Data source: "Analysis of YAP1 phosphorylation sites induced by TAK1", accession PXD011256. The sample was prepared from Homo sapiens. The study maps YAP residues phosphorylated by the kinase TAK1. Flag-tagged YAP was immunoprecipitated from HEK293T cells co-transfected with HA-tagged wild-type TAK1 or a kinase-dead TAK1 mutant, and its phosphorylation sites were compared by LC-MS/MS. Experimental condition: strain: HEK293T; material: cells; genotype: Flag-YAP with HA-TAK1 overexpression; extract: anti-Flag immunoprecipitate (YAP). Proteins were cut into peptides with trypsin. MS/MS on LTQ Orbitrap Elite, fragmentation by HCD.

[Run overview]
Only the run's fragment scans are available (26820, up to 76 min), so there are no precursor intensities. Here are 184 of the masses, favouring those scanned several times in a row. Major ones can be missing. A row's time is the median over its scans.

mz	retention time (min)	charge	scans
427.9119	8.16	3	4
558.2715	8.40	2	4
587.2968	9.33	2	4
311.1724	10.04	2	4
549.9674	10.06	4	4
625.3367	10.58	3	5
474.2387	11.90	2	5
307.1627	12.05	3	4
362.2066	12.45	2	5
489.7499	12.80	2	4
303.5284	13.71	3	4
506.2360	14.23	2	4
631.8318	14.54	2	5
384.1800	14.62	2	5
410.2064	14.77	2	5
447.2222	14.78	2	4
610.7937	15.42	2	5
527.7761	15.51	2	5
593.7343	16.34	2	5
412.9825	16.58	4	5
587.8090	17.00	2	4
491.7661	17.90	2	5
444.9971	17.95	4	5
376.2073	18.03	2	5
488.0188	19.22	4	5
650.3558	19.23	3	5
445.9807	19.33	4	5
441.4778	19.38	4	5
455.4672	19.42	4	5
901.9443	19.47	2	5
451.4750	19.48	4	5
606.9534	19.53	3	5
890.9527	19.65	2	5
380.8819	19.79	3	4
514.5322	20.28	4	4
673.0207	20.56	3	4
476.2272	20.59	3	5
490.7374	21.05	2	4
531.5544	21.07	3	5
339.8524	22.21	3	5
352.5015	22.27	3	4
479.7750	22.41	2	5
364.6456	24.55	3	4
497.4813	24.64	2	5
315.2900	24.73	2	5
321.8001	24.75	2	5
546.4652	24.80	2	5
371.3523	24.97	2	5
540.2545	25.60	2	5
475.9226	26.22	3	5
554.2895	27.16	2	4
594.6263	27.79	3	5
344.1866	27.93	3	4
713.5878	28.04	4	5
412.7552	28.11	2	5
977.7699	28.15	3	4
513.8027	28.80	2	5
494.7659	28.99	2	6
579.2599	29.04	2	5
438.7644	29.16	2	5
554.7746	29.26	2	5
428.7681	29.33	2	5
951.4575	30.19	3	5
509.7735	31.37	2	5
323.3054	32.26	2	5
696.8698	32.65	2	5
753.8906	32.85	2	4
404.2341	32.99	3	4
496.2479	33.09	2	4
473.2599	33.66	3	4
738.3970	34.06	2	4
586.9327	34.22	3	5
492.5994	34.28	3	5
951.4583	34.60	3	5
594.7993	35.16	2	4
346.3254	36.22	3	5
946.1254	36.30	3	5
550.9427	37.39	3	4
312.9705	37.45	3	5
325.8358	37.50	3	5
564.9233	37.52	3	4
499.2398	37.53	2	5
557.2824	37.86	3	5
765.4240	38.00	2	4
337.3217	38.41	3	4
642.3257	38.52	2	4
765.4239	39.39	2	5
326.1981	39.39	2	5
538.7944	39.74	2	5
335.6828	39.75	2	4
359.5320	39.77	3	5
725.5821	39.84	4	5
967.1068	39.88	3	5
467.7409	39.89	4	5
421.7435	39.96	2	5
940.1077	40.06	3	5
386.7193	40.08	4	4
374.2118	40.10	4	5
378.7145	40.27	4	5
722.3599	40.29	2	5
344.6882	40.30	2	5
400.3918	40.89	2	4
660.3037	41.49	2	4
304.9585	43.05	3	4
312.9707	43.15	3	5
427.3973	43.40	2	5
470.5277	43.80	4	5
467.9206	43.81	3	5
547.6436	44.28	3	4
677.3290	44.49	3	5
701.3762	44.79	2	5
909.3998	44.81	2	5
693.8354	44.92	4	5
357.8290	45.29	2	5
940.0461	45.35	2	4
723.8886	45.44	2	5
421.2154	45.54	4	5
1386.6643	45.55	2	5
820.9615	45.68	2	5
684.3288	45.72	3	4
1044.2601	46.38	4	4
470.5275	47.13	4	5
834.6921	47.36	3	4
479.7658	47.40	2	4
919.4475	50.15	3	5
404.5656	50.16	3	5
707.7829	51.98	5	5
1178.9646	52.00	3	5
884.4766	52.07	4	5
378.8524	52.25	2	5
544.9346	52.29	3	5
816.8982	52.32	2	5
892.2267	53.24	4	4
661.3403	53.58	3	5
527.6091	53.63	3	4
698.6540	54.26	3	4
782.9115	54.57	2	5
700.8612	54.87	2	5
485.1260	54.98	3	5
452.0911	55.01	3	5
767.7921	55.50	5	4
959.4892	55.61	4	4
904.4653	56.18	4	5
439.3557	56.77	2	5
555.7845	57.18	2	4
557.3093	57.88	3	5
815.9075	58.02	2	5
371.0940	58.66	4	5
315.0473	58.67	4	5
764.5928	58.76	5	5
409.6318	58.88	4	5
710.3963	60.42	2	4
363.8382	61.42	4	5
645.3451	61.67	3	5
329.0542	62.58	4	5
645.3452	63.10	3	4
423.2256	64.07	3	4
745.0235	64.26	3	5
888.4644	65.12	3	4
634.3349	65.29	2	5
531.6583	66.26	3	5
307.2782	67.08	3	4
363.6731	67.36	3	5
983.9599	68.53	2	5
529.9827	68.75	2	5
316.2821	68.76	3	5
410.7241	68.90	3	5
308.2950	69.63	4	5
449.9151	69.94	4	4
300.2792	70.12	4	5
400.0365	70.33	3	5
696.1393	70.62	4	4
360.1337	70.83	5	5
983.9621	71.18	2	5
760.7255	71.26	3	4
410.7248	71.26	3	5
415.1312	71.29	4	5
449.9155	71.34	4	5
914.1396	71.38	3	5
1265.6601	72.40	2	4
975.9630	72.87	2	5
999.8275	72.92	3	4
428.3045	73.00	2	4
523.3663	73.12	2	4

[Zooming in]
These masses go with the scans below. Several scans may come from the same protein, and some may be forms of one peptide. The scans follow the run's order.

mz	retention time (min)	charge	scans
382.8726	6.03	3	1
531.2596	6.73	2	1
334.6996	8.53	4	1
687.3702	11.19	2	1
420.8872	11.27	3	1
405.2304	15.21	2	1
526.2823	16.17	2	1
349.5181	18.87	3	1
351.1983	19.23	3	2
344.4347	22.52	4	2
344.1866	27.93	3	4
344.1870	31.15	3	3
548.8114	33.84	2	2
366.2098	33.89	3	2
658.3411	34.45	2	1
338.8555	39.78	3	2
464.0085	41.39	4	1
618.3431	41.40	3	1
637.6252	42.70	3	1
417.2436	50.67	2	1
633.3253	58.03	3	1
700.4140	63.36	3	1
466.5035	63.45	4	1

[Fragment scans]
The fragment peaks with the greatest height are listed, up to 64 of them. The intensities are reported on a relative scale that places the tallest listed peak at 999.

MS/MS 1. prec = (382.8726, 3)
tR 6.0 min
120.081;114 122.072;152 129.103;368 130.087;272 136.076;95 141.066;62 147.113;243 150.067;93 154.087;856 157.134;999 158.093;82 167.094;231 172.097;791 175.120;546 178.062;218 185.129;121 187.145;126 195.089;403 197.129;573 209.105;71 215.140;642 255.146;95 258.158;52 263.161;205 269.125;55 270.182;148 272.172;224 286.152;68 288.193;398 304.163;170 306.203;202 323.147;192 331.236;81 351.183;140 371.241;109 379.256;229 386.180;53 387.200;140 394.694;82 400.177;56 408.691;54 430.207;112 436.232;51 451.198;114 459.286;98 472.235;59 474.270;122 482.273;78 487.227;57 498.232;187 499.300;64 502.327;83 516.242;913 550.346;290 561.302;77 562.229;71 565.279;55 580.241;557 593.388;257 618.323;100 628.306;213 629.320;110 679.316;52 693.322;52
Best candidate: GHQLENHALK, highly likely, 90%
Assigned peaks:
* 147.113 = y1
* 331.236 = y3
* 195.089 = b2
* 323.147 = b3
* 436.232 = b4
* 565.279 = b5
* 679.316 = b6
* 408.691 = b7++
* 129.103 = y1-H2O
* 130.087 = y1-NH3
* 400.177 = b7-NH3++
* 167.094 = a2

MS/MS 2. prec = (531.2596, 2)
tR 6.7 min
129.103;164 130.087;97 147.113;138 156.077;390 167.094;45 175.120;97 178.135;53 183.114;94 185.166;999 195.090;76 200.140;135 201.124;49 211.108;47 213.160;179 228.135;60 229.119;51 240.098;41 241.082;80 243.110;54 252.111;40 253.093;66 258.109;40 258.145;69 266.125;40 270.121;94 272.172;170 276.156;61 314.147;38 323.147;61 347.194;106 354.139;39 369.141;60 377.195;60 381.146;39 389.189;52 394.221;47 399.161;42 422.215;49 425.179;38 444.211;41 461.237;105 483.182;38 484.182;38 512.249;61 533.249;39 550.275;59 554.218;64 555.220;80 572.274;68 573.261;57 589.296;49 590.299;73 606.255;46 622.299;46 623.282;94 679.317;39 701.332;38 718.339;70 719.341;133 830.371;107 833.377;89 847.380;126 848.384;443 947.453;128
Best candidate: LNGHQLENH, almost certain, 99%
Assigned peaks:
* 156.077 = y1
* 270.121 = y2
* 399.161 = y3
* 512.249 = y4
* 389.189 = y6++
* 228.135 = b2
* 422.215 = b4
* 550.275 = b5
* 252.111 = y2-H2O
* 253.093 = y2-NH3
* 622.299 = y5-H2O
* 623.282 = y5-NH3
* 211.108 = b2-NH3
* 533.249 = b5-NH3
* 200.140 = a2
* 394.221 = a4
* 323.147 = int(GHQ)

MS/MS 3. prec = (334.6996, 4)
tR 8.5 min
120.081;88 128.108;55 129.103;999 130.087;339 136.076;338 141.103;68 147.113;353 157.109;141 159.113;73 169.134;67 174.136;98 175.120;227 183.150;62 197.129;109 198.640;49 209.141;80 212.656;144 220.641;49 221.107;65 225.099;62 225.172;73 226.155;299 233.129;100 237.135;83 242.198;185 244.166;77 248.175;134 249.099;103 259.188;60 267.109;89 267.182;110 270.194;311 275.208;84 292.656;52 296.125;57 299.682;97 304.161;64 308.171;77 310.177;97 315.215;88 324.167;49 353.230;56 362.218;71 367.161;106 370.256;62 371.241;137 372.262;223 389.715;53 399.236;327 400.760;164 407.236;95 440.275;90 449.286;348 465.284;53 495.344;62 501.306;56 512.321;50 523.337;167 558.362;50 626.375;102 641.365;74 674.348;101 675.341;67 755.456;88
Best candidate: RLEIEHSVPKK, almost certain, 99%
Assigned peaks:
* 147.113 = y1
* 275.208 = y2
* 372.262 = y3
* 558.362 = y5
* 270.194 = b2
* 399.236 = b3
* 512.321 = b4
* 641.365 = b5
* 389.715 = b6++
* 129.103 = y1-H2O
* 130.087 = y1-NH3
* 242.198 = a2
* 371.241 = a3
* 324.167 = int(HSV)

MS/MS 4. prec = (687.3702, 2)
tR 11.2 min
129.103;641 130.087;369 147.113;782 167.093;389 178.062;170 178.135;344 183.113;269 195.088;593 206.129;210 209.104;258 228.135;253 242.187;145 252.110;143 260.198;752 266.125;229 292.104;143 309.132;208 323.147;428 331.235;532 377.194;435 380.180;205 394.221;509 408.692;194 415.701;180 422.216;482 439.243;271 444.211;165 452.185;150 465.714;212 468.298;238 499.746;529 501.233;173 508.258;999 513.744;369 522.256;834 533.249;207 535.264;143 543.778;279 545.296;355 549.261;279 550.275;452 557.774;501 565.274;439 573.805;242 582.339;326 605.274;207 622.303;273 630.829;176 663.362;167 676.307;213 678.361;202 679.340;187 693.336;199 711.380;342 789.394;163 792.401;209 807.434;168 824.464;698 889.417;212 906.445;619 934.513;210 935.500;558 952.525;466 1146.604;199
Compared with scan 1, this peptide measures about 227.13 Da heavier. The peaks in common include scan 1's y1 and y3. Moved by the same mass: that scan's b2 to 422.216 (b4 here), b3 to 550.275 (b5 here), b4 to 663.362 (b6 here), b5 to 792.401 (b7 here), b6 to 906.445 (b8 here).
Best candidate: LNGHQLENHALK, almost certain, 99%
Assigned peaks:
* 147.113 = y1
* 260.198 = y2
* 331.235 = y3
* 468.298 = y4
* 582.339 = y5
* 711.380 = y6
* 824.464 = y7
* 952.525 = y8
* 545.296 = y9++
* 1146.604 = y10
* 573.805 = y10++
* 630.829 = y11++
* 228.135 = b2
* 422.216 = b4
* 550.275 = b5
* 663.362 = b6
* 792.401 = b7
* 906.445 = b8
* 522.256 = b9++
* 557.774 = b10++
* 129.103 = y1-H2O
* 130.087 = y1-NH3
* 242.187 = y2-H2O
* 807.434 = y7-NH3
* 934.513 = y8-H2O
* 935.500 = y8-NH3
* 533.249 = b5-NH3
* 889.417 = b8-NH3
* 513.744 = b9-NH3++
* 549.261 = b10-NH3++
* 394.221 = a4
* 678.361 = parent-H2O++
* 167.093 = int(GH-CO)
* 195.088 = int(GH)
* 209.104 = int(HA)
* 252.110 = int(NH)
* 266.125 = int(HQ)
* 309.132 = int(NGH)
* 323.147 = int(GHQ)

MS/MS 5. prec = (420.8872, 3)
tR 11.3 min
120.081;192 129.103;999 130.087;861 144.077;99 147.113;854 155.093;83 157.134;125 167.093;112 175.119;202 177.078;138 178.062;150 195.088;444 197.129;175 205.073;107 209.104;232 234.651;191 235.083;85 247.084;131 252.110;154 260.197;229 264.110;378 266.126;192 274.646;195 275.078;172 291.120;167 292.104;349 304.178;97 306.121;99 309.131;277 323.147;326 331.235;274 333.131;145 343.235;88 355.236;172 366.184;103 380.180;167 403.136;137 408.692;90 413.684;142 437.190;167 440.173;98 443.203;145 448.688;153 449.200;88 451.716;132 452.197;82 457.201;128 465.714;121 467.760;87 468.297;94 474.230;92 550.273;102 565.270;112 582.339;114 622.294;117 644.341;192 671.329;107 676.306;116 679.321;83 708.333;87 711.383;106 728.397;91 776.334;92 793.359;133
Against scan 4, this peptide measures about 113.09 Da lighter. Shared peaks include scan 4's y1, y2, y3, y4, y5 and y6. Shifted by that mass: that scan's b4 to 309.131 (b3 here), b5 to 437.190 (b4 here), b6 to 550.273 (b5 here), b7 to 679.321 (b6 here), b8 to 793.359 (b7 here).
Best candidate: NGHQLENHALK, almost certain, 98%
Assigned peaks:
* 147.113 = y1
* 260.197 = y2
* 331.235 = y3
* 468.297 = y4
* 234.651 = y4++
* 582.339 = y5
* 711.383 = y6
* 309.131 = b3
* 437.190 = b4
* 550.273 = b5
* 679.321 = b6
* 793.359 = b7
* 465.714 = b8++
* 129.103 = y1-H2O
* 130.087 = y1-NH3
* 467.760 = y8-H2O++
* 291.120 = b3-H2O
* 292.104 = b3-NH3
* 776.334 = b7-NH3
* 457.201 = b8-NH3++
* 144.077 = a2
* 323.147 = int(GHQ)

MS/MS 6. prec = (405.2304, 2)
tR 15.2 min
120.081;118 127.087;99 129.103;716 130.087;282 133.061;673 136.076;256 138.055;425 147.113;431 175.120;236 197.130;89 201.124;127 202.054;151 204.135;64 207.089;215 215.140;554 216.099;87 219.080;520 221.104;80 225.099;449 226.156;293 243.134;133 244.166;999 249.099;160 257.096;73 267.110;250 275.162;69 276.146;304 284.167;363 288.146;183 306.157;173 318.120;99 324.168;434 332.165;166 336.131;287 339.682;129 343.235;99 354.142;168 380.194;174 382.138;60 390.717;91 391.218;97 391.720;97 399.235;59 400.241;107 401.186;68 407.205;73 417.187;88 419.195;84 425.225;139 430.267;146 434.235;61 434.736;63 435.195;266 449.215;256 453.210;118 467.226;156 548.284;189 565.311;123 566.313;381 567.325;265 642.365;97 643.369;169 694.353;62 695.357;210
Best candidate: IEHSVPK, almost certain, 98%
Assigned peaks:
* 147.113 = y1
* 244.166 = y2
* 343.235 = y3
* 430.267 = y4
* 567.325 = y5
* 284.167 = y5++
* 243.134 = b2
* 380.194 = b3
* 467.226 = b4
* 129.103 = y1-H2O
* 130.087 = y1-NH3
* 226.156 = y2-H2O
* 275.162 = y5-H2O++
* 339.682 = y6-H2O++
* 449.215 = b4-H2O
* 548.284 = b5-H2O
* 215.140 = a2
* 306.157 = int(HSV-H2O)
* 324.168 = int(HSV)
* 336.131 = int(EHS-H2O)
* 354.142 = int(EHS)
* 453.210 = int(EHSV)

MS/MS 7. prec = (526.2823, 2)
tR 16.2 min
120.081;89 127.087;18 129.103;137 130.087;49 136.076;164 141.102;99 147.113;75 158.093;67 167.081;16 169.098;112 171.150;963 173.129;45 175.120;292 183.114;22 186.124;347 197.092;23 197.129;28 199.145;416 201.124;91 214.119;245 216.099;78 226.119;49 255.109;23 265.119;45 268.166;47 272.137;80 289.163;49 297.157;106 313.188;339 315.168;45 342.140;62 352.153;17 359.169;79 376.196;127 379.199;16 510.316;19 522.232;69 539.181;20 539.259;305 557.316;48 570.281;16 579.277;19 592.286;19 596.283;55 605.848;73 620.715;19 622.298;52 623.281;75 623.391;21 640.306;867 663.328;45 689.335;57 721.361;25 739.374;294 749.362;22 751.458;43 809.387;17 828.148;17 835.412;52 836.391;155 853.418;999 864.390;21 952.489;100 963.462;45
Best candidate: VVNVTYSNR, almost certain, 99%
Assigned peaks:
* 175.120 = y1
* 289.163 = y2
* 376.196 = y3
* 539.259 = y4
* 640.306 = y5
* 739.374 = y6
* 853.418 = y7
* 952.489 = y8
* 199.145 = b2
* 313.188 = b3
* 158.093 = y1-NH3
* 272.137 = y2-NH3
* 359.169 = y3-NH3
* 522.232 = y4-NH3
* 622.298 = y5-H2O
* 623.281 = y5-NH3
* 721.361 = y6-H2O
* 835.412 = y7-H2O
* 836.391 = y7-NH3
* 171.150 = a2
* 173.129 = int(VT-CO)
* 183.114 = int(VT-H2O)
* 186.124 = int(VN-CO)
* 201.124 = int(VT)
* 214.119 = int(VN)
* 265.119 = int(TY)
* 297.157 = int(NVT-H2O)
* 315.168 = int(NVT)
* 352.153 = int(TYS)
* 136.076 = immonium Y

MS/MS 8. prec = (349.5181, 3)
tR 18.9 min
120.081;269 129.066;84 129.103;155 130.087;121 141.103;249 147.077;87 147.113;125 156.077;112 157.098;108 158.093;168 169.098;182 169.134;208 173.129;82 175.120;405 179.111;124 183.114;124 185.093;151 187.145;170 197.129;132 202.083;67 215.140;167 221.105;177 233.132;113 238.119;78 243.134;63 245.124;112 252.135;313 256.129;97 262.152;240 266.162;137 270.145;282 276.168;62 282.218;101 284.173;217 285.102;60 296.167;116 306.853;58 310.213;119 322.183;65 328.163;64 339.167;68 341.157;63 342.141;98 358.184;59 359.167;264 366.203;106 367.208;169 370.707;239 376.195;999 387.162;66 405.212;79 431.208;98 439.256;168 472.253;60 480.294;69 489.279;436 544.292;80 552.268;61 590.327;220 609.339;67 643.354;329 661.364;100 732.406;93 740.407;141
Best candidate: M(ox)ILEIM(ox)HK, highly likely, 90%
Assigned peaks:
* 147.113 = y1
* 284.173 = y2
* 431.208 = y3
* 544.292 = y4
* 129.103 = y1-H2O
* 130.087 = y1-NH3
* 266.162 = y2-H2O
* 367.208 = y3-CH4SO
* 480.294 = y4-CH4SO
* 609.339 = y5-CH4SO
* 328.163 = y5-H2O++
* 197.129 = b2-CH4SO
* 310.213 = b3-CH4SO
* 439.256 = b4-CH4SO
* 233.132 = a2
Probably co-isolated: LSSPATLNSR (3+, m/z 349.19): y1 175.120, y2 262.152, y3 376.195, y4 489.279, y5 590.327, y6 661.364

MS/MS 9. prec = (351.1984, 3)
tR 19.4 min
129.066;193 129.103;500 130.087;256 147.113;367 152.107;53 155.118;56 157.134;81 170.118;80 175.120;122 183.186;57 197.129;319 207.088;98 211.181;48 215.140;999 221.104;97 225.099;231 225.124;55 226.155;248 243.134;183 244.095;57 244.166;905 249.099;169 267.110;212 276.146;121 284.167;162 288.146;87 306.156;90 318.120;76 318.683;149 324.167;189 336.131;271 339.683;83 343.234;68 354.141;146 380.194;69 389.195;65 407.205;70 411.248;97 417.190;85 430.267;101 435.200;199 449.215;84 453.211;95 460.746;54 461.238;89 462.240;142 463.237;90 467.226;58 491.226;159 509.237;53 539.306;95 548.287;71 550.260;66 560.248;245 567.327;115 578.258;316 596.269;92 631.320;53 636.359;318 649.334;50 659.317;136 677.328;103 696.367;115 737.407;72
Against scan 6, this peptide measures about 242.13 Da heavier. Shared peaks include scan 6's b2, y1, y2, y3, y4, y5 and y5++.
Best candidate: LEIEHSVPK, almost certain, 99%
Assigned peaks:
* 147.113 = y1
* 244.166 = y2
* 343.234 = y3
* 430.267 = y4
* 567.327 = y5
* 284.167 = y5++
* 696.367 = y6
* 243.134 = b2
* 129.103 = y1-H2O
* 130.087 = y1-NH3
* 226.155 = y2-H2O
* 339.683 = y6-H2O++
* 460.746 = y8-H2O++
* 461.238 = y8-NH3++
* 225.124 = b2-H2O
* 215.140 = a2
* 306.156 = int(HSV-H2O)
* 324.167 = int(HSV)
* 336.131 = int(EHS-H2O)
* 354.141 = int(EHS)
* 380.194 = int(IEH)
* 453.211 = int(EHSV)
* 467.226 = int(IEHS)
* 509.237 = int(EIEH)

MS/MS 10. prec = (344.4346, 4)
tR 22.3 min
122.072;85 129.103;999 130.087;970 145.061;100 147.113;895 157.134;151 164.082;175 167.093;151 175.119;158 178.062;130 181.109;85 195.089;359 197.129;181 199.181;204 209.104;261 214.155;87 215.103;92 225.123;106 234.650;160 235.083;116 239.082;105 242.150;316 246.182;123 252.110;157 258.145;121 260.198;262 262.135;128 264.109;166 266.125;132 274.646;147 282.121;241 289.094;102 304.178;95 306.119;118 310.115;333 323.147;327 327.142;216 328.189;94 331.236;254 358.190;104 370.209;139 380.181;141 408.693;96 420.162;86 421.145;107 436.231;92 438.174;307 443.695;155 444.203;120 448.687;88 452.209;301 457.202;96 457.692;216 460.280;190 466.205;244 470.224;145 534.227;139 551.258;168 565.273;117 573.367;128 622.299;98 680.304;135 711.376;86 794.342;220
Compared with scan 4, the neutral mass is about 0.98 Da heavier. The peaks in common include that scan's y1, y2, y3 and y6. Shifted by that mass: scan 4's b5 to 551.258.
Best candidate: LN(deam)GHQLENHALK, highly likely, 90%
Assigned peaks:
* 147.113 = y1
* 260.198 = y2
* 331.236 = y3
* 234.650 = y4++
* 711.376 = y6
* 551.258 = b5
* 129.103 = y1-H2O
* 130.087 = y1-NH3
* 534.227 = b5-NH3
* 258.145 = a3
* 310.115 = int(N(deam)GH)
* 323.147 = int(GHQ)
* 436.231 = int(GHQL)
* 438.174 = int(N(deam)GHQ)

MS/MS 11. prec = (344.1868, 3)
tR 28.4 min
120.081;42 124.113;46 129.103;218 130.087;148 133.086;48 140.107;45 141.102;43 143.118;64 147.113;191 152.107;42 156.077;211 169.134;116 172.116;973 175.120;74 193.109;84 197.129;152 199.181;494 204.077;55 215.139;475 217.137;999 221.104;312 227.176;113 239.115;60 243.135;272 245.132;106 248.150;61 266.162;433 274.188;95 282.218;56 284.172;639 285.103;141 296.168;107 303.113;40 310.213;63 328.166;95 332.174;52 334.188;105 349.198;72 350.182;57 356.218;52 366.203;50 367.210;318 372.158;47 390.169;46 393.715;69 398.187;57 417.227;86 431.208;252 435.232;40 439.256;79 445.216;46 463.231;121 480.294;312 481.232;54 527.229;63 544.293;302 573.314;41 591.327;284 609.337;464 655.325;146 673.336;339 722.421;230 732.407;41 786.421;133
Relative to scan 8, this peptide measures about 15.99 Da lighter. The peaks in common include that scan's y1, y2, y3 and y4.
Best candidate: MILEIM(ox)HK, almost certain, 99%
Assigned peaks:
* 147.113 = y1
* 284.172 = y2
* 431.208 = y3
* 544.293 = y4
* 673.336 = y5
* 786.421 = y6
* 393.715 = y6++
* 245.132 = b2
* 129.103 = y1-H2O
* 130.087 = y1-NH3
* 266.162 = y2-H2O
* 367.210 = y3-CH4SO
* 480.294 = y4-CH4SO
* 609.337 = y5-CH4SO
* 655.325 = y5-H2O
* 328.166 = y5-H2O++
* 722.421 = y6-CH4SO
* 217.137 = a2
* 356.218 = int(ILE)
* 372.158 = int(EIM(ox)-H2O)
* 390.169 = int(EIM(ox))
* 398.187 = int(IM(ox)H)
* 527.229 = int(EIM(ox)H)

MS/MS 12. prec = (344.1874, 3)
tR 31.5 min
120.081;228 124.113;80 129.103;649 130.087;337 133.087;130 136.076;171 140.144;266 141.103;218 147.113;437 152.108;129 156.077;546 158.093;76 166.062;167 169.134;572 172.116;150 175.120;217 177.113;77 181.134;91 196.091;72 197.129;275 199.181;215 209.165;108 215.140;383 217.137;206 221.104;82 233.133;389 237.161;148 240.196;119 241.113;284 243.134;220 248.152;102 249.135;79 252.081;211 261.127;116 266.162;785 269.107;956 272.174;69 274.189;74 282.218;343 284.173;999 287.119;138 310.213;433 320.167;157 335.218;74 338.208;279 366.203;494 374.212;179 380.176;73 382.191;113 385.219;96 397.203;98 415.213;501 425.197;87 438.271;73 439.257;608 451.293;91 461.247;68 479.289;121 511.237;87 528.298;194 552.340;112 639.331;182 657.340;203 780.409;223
Relative to scan 8, this peptide measures about 15.99 Da lighter. Recurring here: scan 8's y1 and y2. Moved by the same mass: that scan's y3 to 415.213, y4 to 528.298.
Best candidate: M(ox)ILEIMHK, almost certain, 99%
Assigned peaks:
* 147.113 = y1
* 284.173 = y2
* 415.213 = y3
* 528.298 = y4
* 657.340 = y5
* 261.127 = b2
* 374.212 = b3
* 129.103 = y1-H2O
* 130.087 = y1-NH3
* 266.162 = y2-H2O
* 397.203 = y3-H2O
* 639.331 = y5-H2O
* 320.167 = y5-H2O++
* 197.129 = b2-CH4SO
* 310.213 = b3-CH4SO
* 439.257 = b4-CH4SO
* 552.340 = b5-CH4SO
* 233.133 = a2
* 382.191 = int(IMH)
* 511.237 = int(EIMH)

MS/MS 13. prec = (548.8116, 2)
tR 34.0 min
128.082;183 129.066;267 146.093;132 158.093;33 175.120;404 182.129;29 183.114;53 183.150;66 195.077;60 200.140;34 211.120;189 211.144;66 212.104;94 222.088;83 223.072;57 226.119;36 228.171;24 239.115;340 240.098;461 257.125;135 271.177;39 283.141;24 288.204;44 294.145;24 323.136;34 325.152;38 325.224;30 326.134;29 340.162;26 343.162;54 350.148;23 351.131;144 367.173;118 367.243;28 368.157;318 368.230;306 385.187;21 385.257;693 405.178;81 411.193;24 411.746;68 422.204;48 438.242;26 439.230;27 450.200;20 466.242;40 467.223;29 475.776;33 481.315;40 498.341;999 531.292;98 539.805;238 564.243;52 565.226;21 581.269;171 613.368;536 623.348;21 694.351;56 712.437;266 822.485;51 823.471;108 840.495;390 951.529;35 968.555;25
Best candidate: QQQVDIPLR, almost certain, 99%
Assigned peaks:
* 175.120 = y1
* 288.204 = y2
* 385.257 = y3
* 498.341 = y4
* 613.368 = y5
* 712.437 = y6
* 840.495 = y7
* 968.555 = y8
* 257.125 = b2
* 385.187 = b3
* 158.093 = y1-NH3
* 271.177 = y2-NH3
* 367.243 = y3-H2O
* 368.230 = y3-NH3
* 481.315 = y4-NH3
* 822.485 = y7-H2O
* 823.471 = y7-NH3
* 411.746 = y7-H2O++
* 951.529 = y8-NH3
* 475.776 = y8-H2O++
* 239.115 = b2-H2O
* 240.098 = b2-NH3
* 367.173 = b3-H2O
* 368.157 = b3-NH3
* 466.242 = b4-H2O
* 467.223 = b4-NH3
* 581.269 = b5-H2O
* 694.351 = b6-H2O
* 539.805 = parent-H2O++
* 183.150 = int(IP-CO)
* 211.144 = int(IP)
* 343.162 = int(QVD)

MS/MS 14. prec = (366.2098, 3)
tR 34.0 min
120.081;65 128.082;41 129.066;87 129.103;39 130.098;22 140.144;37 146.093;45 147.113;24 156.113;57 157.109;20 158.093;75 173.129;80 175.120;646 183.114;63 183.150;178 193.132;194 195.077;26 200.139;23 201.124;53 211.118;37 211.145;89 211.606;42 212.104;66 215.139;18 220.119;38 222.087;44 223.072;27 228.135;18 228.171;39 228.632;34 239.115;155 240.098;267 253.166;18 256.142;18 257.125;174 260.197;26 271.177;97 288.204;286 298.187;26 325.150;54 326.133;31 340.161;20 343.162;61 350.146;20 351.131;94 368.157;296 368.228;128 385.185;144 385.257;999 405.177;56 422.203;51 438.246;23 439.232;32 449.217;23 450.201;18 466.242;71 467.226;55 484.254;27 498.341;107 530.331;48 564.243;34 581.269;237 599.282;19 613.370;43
The same neutral mass as scan 13, in a different charge state and at about the same time. The peaks in common include that scan's b2, b3, y1, y2, y3, y4 and y5.
Best candidate: QQQVDIPLR, almost certain, 99%
Assigned peaks:
* 175.120 = y1
* 288.204 = y2
* 385.257 = y3
* 193.132 = y3++
* 498.341 = y4
* 613.370 = y5
* 257.125 = b2
* 385.185 = b3
* 484.254 = b4
* 599.282 = b5
* 157.109 = y1-H2O
* 158.093 = y1-NH3
* 271.177 = y2-NH3
* 368.228 = y3-NH3
* 298.187 = y5-H2O++
* 239.115 = b2-H2O
* 240.098 = b2-NH3
* 368.157 = b3-NH3
* 466.242 = b4-H2O
* 467.226 = b4-NH3
* 581.269 = b5-H2O
* 183.150 = int(IP-CO)
* 200.139 = int(QV-CO)
* 211.145 = int(IP)
* 228.135 = int(QV)
* 343.162 = int(QVD)

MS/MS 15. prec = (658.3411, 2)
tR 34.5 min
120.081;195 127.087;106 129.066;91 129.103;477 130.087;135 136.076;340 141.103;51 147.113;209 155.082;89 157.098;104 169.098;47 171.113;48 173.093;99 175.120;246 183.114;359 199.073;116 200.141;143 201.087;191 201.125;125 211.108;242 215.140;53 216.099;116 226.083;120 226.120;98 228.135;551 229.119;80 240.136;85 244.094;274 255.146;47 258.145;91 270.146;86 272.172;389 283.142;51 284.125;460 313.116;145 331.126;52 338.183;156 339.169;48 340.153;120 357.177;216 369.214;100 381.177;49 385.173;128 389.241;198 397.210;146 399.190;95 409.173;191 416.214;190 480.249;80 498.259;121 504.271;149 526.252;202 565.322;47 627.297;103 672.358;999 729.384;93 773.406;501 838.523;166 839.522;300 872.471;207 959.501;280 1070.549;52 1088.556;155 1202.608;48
Best candidate: LNESVTPADLEK, almost certain, 99%
Assigned peaks:
* 147.113 = y1
* 389.241 = y3
* 504.271 = y4
* 672.358 = y6
* 773.406 = y7
* 872.471 = y8
* 959.501 = y9
* 480.249 = y9++
* 1088.556 = y10
* 1202.608 = y11
* 228.135 = b2
* 357.177 = b3
* 129.103 = y1-H2O
* 130.087 = y1-NH3
* 258.145 = y2-H2O
* 1070.549 = y10-H2O
* 211.108 = b2-NH3
* 339.169 = b3-H2O
* 340.153 = b3-NH3
* 526.252 = b5-NH3
* 627.297 = b6-NH3
* 200.141 = a2
* 141.103 = int(PA-CO)
* 169.098 = int(PA)
* 183.114 = int(VT-H2O)
* 201.125 = int(VT)
* 216.099 = int(NE-CO)
* 226.083 = int(NE-H2O)
* 229.119 = int(DL)
* 244.094 = int(NE)
* 270.146 = int(TPA)
* 284.125 = int(PAD)
* 313.116 = int(NES-H2O)
* 331.126 = int(NES)
* 369.214 = int(VTPA)
* 385.173 = int(TPAD)
* 397.210 = int(PADL)

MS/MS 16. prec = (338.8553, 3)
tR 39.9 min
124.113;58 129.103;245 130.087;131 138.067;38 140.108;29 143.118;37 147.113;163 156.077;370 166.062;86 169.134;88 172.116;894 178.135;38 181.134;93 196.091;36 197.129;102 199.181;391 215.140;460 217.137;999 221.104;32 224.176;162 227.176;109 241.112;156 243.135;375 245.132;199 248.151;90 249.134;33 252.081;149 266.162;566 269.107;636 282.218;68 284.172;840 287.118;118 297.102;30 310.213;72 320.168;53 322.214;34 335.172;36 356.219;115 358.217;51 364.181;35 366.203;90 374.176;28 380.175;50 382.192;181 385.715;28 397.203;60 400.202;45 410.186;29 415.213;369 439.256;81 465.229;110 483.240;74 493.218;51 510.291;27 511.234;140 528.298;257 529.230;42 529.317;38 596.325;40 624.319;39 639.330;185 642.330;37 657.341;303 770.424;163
Against scan 11, this peptide measures about 15.99 Da lighter. Shared peaks include scan 11's b2, y1 and y2. Shifted by that mass, divided by the ion's charge: scan 11's y3 to 415.213, y4 to 528.298, y5 to 657.341, y6 to 770.424, y6++ to 385.715.
Best candidate: MILEIMHK, almost certain, 99%
Assigned peaks:
* 147.113 = y1
* 284.172 = y2
* 415.213 = y3
* 528.298 = y4
* 657.341 = y5
* 770.424 = y6
* 385.715 = y6++
* 245.132 = b2
* 358.217 = b3
* 129.103 = y1-H2O
* 130.087 = y1-NH3
* 266.162 = y2-H2O
* 397.203 = y3-H2O
* 510.291 = y4-H2O
* 639.330 = y5-H2O
* 320.168 = y5-H2O++
* 217.137 = a2
* 356.219 = int(ILE)
* 374.176 = int(EIM)
* 382.192 = int(IMH)
* 511.234 = int(EIMH)

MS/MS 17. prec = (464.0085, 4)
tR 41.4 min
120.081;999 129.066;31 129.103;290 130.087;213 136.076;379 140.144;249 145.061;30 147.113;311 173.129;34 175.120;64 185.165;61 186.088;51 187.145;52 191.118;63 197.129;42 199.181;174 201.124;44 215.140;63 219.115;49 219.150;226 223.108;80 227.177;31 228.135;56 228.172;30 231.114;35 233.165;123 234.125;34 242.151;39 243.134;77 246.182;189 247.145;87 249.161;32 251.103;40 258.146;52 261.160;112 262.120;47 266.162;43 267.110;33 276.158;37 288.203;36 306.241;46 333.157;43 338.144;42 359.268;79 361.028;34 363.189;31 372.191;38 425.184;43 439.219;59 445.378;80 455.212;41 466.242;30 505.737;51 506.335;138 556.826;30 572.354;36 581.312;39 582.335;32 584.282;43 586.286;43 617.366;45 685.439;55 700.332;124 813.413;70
Best candidate: VFAEHKISYSGQFLVK, highly likely, 90%
Assigned peaks:
* 147.113 = y1
* 246.182 = y2
* 359.268 = y3
* 506.335 = y4
* 247.145 = b2
* 584.282 = b5
* 129.103 = y1-H2O
* 130.087 = y1-NH3
* 228.172 = y2-H2O
* 617.366 = y5-NH3
* 219.150 = a2
* 145.061 = int(SG)
* 173.129 = int(IS-CO)
* 186.088 = int(GQ)
* 191.118 = int(FA-CO)
* 201.124 = int(IS)
* 219.115 = int(FA)
* 223.108 = int(SY-CO)
* 233.165 = int(FL-CO)
* 251.103 = int(SY)
* 261.160 = int(FL)
* 266.162 = int(HK)
* 267.110 = int(EH)
* 333.157 = int(GQF)
* 338.144 = int(AEH)
* 466.242 = int(AEHK)
* 120.081 = immonium F
* 136.076 = immonium Y

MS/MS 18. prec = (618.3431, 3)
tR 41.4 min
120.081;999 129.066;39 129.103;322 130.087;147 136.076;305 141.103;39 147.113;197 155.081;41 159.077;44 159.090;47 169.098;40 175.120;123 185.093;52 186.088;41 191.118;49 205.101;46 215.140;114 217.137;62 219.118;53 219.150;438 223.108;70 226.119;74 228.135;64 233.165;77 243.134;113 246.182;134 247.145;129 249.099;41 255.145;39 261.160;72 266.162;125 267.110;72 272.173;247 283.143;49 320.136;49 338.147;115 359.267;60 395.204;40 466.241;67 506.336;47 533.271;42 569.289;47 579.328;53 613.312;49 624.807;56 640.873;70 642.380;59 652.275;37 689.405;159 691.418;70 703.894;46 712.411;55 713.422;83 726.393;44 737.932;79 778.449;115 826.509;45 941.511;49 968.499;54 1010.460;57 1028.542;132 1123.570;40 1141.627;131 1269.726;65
The same neutral mass as scan 17, in a different charge state and at about the same time. Shared peaks include that scan's b2, y1, y2, y3 and y4.
Best candidate: VFAEHKISYSGQFLVK, highly likely, 90%
Assigned peaks:
* 147.113 = y1
* 246.182 = y2
* 359.267 = y3
* 506.336 = y4
* 691.418 = y6
* 778.449 = y7
* 941.511 = y8
* 1028.542 = y9
* 1141.627 = y10
* 1269.726 = y11
* 703.894 = y12++
* 247.145 = b2
* 129.103 = y1-H2O
* 130.087 = y1-NH3
* 219.150 = a2
* 186.088 = int(GQ)
* 233.165 = int(FL-CO)
* 249.099 = int(EH-H2O)
* 261.160 = int(FL)
* 266.162 = int(HK)
* 267.110 = int(EH)
* 320.136 = int(AEH-H2O)
* 338.147 = int(AEH)
* 395.204 = int(EHK)
* 466.241 = int(AEHK)
* 120.081 = immonium F
* 136.076 = immonium Y

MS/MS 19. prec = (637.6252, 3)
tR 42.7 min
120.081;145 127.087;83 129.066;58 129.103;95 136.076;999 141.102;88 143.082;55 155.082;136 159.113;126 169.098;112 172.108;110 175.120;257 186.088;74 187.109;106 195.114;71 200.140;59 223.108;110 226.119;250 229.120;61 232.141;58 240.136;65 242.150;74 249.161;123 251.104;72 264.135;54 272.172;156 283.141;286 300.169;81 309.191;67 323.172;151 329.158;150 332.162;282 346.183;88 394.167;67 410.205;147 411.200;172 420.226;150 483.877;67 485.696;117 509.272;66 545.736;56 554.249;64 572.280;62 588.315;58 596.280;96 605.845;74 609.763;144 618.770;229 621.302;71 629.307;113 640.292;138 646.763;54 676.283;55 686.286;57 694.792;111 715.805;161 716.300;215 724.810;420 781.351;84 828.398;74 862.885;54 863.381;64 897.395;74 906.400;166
Best candidate: VSYIPDEQIAQGPENGR and a calcium ion in place of two protons (+37.947 Da), position not fixed by the fragments, highly likely, 90%
Assigned peaks:
* 175.120 = y1
* 232.141 = y2
* 346.183 = y3
* 572.280 = y5
* 629.307 = y6
* 828.398 = y8
* 618.770 = y11++
* 676.283 = y12++
* 724.810 = y13++
* 781.351 = y14++
* 862.885 = y15++
* 906.400 = y16++
* 187.109 = b2
* 329.158 = y3-NH3
* 609.763 = y11-H2O++
* 715.805 = y13-H2O++
* 716.300 = y13-NH3++
* 897.395 = y16-H2O++
* 169.098 = b2-H2O
* 332.162 = b3-H2O
* 159.113 = a2
* 127.087 = int(GP-CO)
* 155.082 = int(GP)
* 186.088 = int(QG)
* 223.108 = int(SY-CO)
* 242.150 = int(QI)
* 251.104 = int(SY)
* 283.141 = int(QGP)
* 136.076 = immonium Y
* 863.381 = y15++ M+1

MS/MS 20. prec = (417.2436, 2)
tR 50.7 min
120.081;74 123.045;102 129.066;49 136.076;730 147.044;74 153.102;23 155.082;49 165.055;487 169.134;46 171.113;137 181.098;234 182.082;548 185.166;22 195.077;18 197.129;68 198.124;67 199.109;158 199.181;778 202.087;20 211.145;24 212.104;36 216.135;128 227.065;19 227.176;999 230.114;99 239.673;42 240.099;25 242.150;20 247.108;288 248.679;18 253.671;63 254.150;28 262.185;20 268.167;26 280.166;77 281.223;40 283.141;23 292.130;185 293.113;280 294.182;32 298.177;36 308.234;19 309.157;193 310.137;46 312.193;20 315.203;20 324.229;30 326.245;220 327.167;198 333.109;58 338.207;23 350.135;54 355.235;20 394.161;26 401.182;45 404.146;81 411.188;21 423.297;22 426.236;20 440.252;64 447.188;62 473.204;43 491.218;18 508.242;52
Best candidate: LLVPTQY, highly likely, 95%
Assigned peaks:
* 182.082 = y1
* 310.137 = y2
* 411.188 = y3
* 508.242 = y4
* 227.176 = b2
* 326.245 = b3
* 423.297 = b4
* 292.130 = y2-H2O
* 293.113 = y2-NH3
* 394.161 = y3-NH3
* 491.218 = y4-NH3
* 308.234 = b3-H2O
* 199.181 = a2
* 169.134 = int(VP-CO)
* 171.113 = int(PT-CO)
* 181.098 = int(PT-H2O)
* 197.129 = int(VP)
* 199.109 = int(PT)
* 212.104 = int(TQ-H2O)
* 230.114 = int(TQ)
* 280.166 = int(VPT-H2O)
* 298.177 = int(VPT)
* 309.157 = int(PTQ-H2O)
* 327.167 = int(PTQ)
* 426.236 = int(VPTQ)
* 136.076 = immonium Y

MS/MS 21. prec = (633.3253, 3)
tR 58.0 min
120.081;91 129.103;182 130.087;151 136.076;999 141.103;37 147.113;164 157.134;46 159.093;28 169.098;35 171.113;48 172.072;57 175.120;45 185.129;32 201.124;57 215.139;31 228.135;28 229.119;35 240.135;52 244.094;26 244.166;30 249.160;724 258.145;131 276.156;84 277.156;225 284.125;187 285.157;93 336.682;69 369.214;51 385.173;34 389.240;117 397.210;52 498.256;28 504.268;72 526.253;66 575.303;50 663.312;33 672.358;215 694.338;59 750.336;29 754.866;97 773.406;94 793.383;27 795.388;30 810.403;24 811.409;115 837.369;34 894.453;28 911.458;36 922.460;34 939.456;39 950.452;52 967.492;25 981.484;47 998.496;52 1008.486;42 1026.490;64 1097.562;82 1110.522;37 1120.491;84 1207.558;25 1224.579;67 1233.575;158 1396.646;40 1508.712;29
Compared with scan 15, this peptide measures about 582.29 Da heavier. Shared peaks include that scan's y1, y3, y4, y6 and y7. Shifted by that mass: that scan's b3 to 939.456 (b8 here).
Best candidate: LYIGNLNESVTPADLEK with a sodium ion in place of a proton (+21.982 Da); the site is not settled, highly likely, 90%
Assigned peaks:
* 147.113 = y1
* 276.156 = y2
* 389.240 = y3
* 504.268 = y4
* 575.303 = y5
* 672.358 = y6
* 336.682 = y6++
* 773.406 = y7
* 1110.522 = y10
* 1224.579 = y11
* 1508.712 = y14
* 754.866 = y14++
* 811.409 = y15++
* 277.156 = b2
* 939.456 = b8
* 1026.490 = b9
* 129.103 = y1-H2O
* 130.087 = y1-NH3
* 258.145 = y2-H2O
* 1207.558 = y11-NH3
* 1008.486 = b9-H2O
* 249.160 = a2
* 911.458 = a8
* 998.496 = a9
* 141.103 = int(PA-CO)
* 169.098 = int(PA)
* 171.113 = int(IG)
* 172.072 = int(GN)
* 201.124 = int(VT)
* 228.135 = int(NL)
* 229.119 = int(DL)
* 284.125 = int(PAD)
* 285.157 = int(IGN)
* 369.214 = int(VTPA)
* 385.173 = int(TPAD)
* 397.210 = int(PADL)
* 526.253 = int(PADLE)
* 136.076 = immonium Y

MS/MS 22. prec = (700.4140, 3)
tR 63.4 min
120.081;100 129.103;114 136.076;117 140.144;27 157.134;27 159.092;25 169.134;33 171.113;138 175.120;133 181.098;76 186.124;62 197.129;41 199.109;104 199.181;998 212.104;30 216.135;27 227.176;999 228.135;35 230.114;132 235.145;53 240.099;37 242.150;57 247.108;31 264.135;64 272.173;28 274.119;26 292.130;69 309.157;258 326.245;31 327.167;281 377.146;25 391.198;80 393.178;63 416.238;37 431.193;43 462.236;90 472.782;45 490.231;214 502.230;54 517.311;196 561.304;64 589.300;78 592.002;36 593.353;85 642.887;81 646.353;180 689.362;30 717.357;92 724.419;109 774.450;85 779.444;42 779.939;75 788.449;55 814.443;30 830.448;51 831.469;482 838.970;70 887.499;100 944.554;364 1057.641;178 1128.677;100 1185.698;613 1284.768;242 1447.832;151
Relative to scan 20, this peptide measures about 1265.75 Da heavier. Shared peaks include scan 20's b2 and b3. Shifted by that mass: that scan's y1 to 1447.832 (y14 here).
Best candidate: LLVPTQYVGAIIGKEGATIR, almost certain, 99%
Assigned peaks:
* 175.120 = y1
* 517.311 = y5
* 646.353 = y6
* 774.450 = y7
* 831.469 = y8
* 416.238 = y8++
* 944.554 = y9
* 472.782 = y9++
* 1057.641 = y10
* 1128.677 = y11
* 1185.698 = y12
* 593.353 = y12++
* 1284.768 = y13
* 642.887 = y13++
* 1447.832 = y14
* 724.419 = y14++
* 788.449 = y15++
* 838.970 = y16++
* 887.499 = y17++
* 592.002 = y17+++
* 227.176 = b2
* 326.245 = b3
* 186.124 = y3-H2O++
* 814.443 = y8-NH3
* 779.444 = y15-H2O++
* 779.939 = y15-NH3++
* 199.181 = a2
* 169.134 = int(VP-CO)
* 171.113 = int(IG)
* 181.098 = int(PT-H2O)
* 197.129 = int(VP)
* 199.109 = int(PT)
* 212.104 = int(TQ-H2O)
* 228.135 = int(VGA)
* 230.114 = int(TQ)
* 242.150 = int(GAI)
* 264.135 = int(QY-CO)
* 292.130 = int(QY)
* 309.157 = int(PTQ-H2O)
* 327.167 = int(PTQ)
* 391.198 = int(QYV)
* 393.178 = int(TQY)
* 490.231 = int(PTQY)
* 589.300 = int(PTQYV)
* 136.076 = immonium Y

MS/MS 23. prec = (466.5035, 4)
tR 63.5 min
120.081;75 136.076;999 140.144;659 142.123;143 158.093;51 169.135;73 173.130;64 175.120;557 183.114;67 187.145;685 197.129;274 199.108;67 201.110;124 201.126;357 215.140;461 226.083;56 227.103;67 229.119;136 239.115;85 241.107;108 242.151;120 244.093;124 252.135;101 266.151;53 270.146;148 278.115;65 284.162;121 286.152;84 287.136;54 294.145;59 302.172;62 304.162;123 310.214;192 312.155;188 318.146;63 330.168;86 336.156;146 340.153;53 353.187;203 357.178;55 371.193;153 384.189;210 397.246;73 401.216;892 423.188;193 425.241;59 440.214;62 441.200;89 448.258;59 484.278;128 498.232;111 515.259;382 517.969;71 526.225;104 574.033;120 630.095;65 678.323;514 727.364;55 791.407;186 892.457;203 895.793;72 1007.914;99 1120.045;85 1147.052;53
Best candidate: ITISSLQDLTLYNPER, almost certain, 99%
Assigned peaks:
* 175.120 = y1
* 304.162 = y2
* 401.216 = y3
* 201.110 = y3++
* 515.259 = y4
* 678.323 = y5
* 791.407 = y6
* 892.457 = y7
* 215.140 = b2
* 158.093 = y1-NH3
* 286.152 = y2-H2O
* 287.136 = y2-NH3
* 384.189 = y3-NH3
* 498.232 = y4-NH3
* 197.129 = b2-H2O
* 310.214 = b3-H2O
* 397.246 = b4-H2O
* 484.278 = b5-H2O
* 187.145 = a2
* 199.108 = int(PE-CO)
* 227.103 = int(PE)
* 229.119 = int(DL)
* 242.151 = int(LQ)
* 244.093 = int(QD)
* 278.115 = int(YN)
* 284.162 = int(TIS-H2O)
* 302.172 = int(TIS)
* 312.155 = int(DLT-H2O)
* 330.168 = int(DLT)
* 357.178 = int(LQD)
* 136.076 = immonium Y

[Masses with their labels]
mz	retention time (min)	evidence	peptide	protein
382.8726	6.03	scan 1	GHQLENHALK	IGF2BP1
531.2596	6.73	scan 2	LNGHQLENH	IGF2BP1
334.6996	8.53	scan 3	RLEIEHSVPKK	IGF2BP1
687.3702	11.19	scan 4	LNGHQLENHALK	IGF2BP1
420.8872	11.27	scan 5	NGHQLENHALK	IGF2BP1
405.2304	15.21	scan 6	IEHSVPK	IGF2BP1
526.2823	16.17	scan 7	VVNVTYSNR	IGF2BP1
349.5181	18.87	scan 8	M(ox)ILEIM(ox)HK	IGF2BP1
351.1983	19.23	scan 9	LEIEHSVPK	IGF2BP1
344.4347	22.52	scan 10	LN(deam)GHQLENHALK	IGF2BP1
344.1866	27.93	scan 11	MILEIM(ox)HK	IGF2BP1
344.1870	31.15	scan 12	M(ox)ILEIMHK	IGF2BP1
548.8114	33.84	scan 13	QQQVDIPLR	IGF2BP1
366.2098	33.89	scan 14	QQQVDIPLR	IGF2BP1
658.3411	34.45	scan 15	LNESVTPADLEK	IGF2BP1
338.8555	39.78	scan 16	MILEIMHK	IGF2BP1
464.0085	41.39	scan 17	VFAEHKISYSGQFLVK	IGF2BP1
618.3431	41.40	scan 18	VFAEHKISYSGQFLVK	IGF2BP1
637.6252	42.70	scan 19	VSYIPDEQIAQGPENGR, carrying a calcium ion in place of two protons (+37.947 Da) at an undetermined site	IGF2BP1
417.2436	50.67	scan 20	LLVPTQY	IGF2BP1
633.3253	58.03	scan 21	LYIGNLNESVTPADLEK plus a sodium ion in place of a proton (+21.982 Da), site not determined	IGF2BP1
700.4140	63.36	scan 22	LLVPTQYVGAIIGKEGATIR	IGF2BP1
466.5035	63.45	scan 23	ITISSLQDLTLYNPER	IGF2BP1

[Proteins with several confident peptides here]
- Scans 1, 2, 3, 4, 5, 6, 7, 8, 9, 10, 11, 12, 13, 14, 15, 16, 17, 18, 19, 20, 21, 22 and 23: 17 peptides of Insulin-like growth factor 2 mRNA-binding protein 1 (IGF2BP1, Q9NZI8). These scans cover residues 4-36, 67-77, 121-129, 139-167, 191-219, 259-266 and 310-325 of its 577 residues.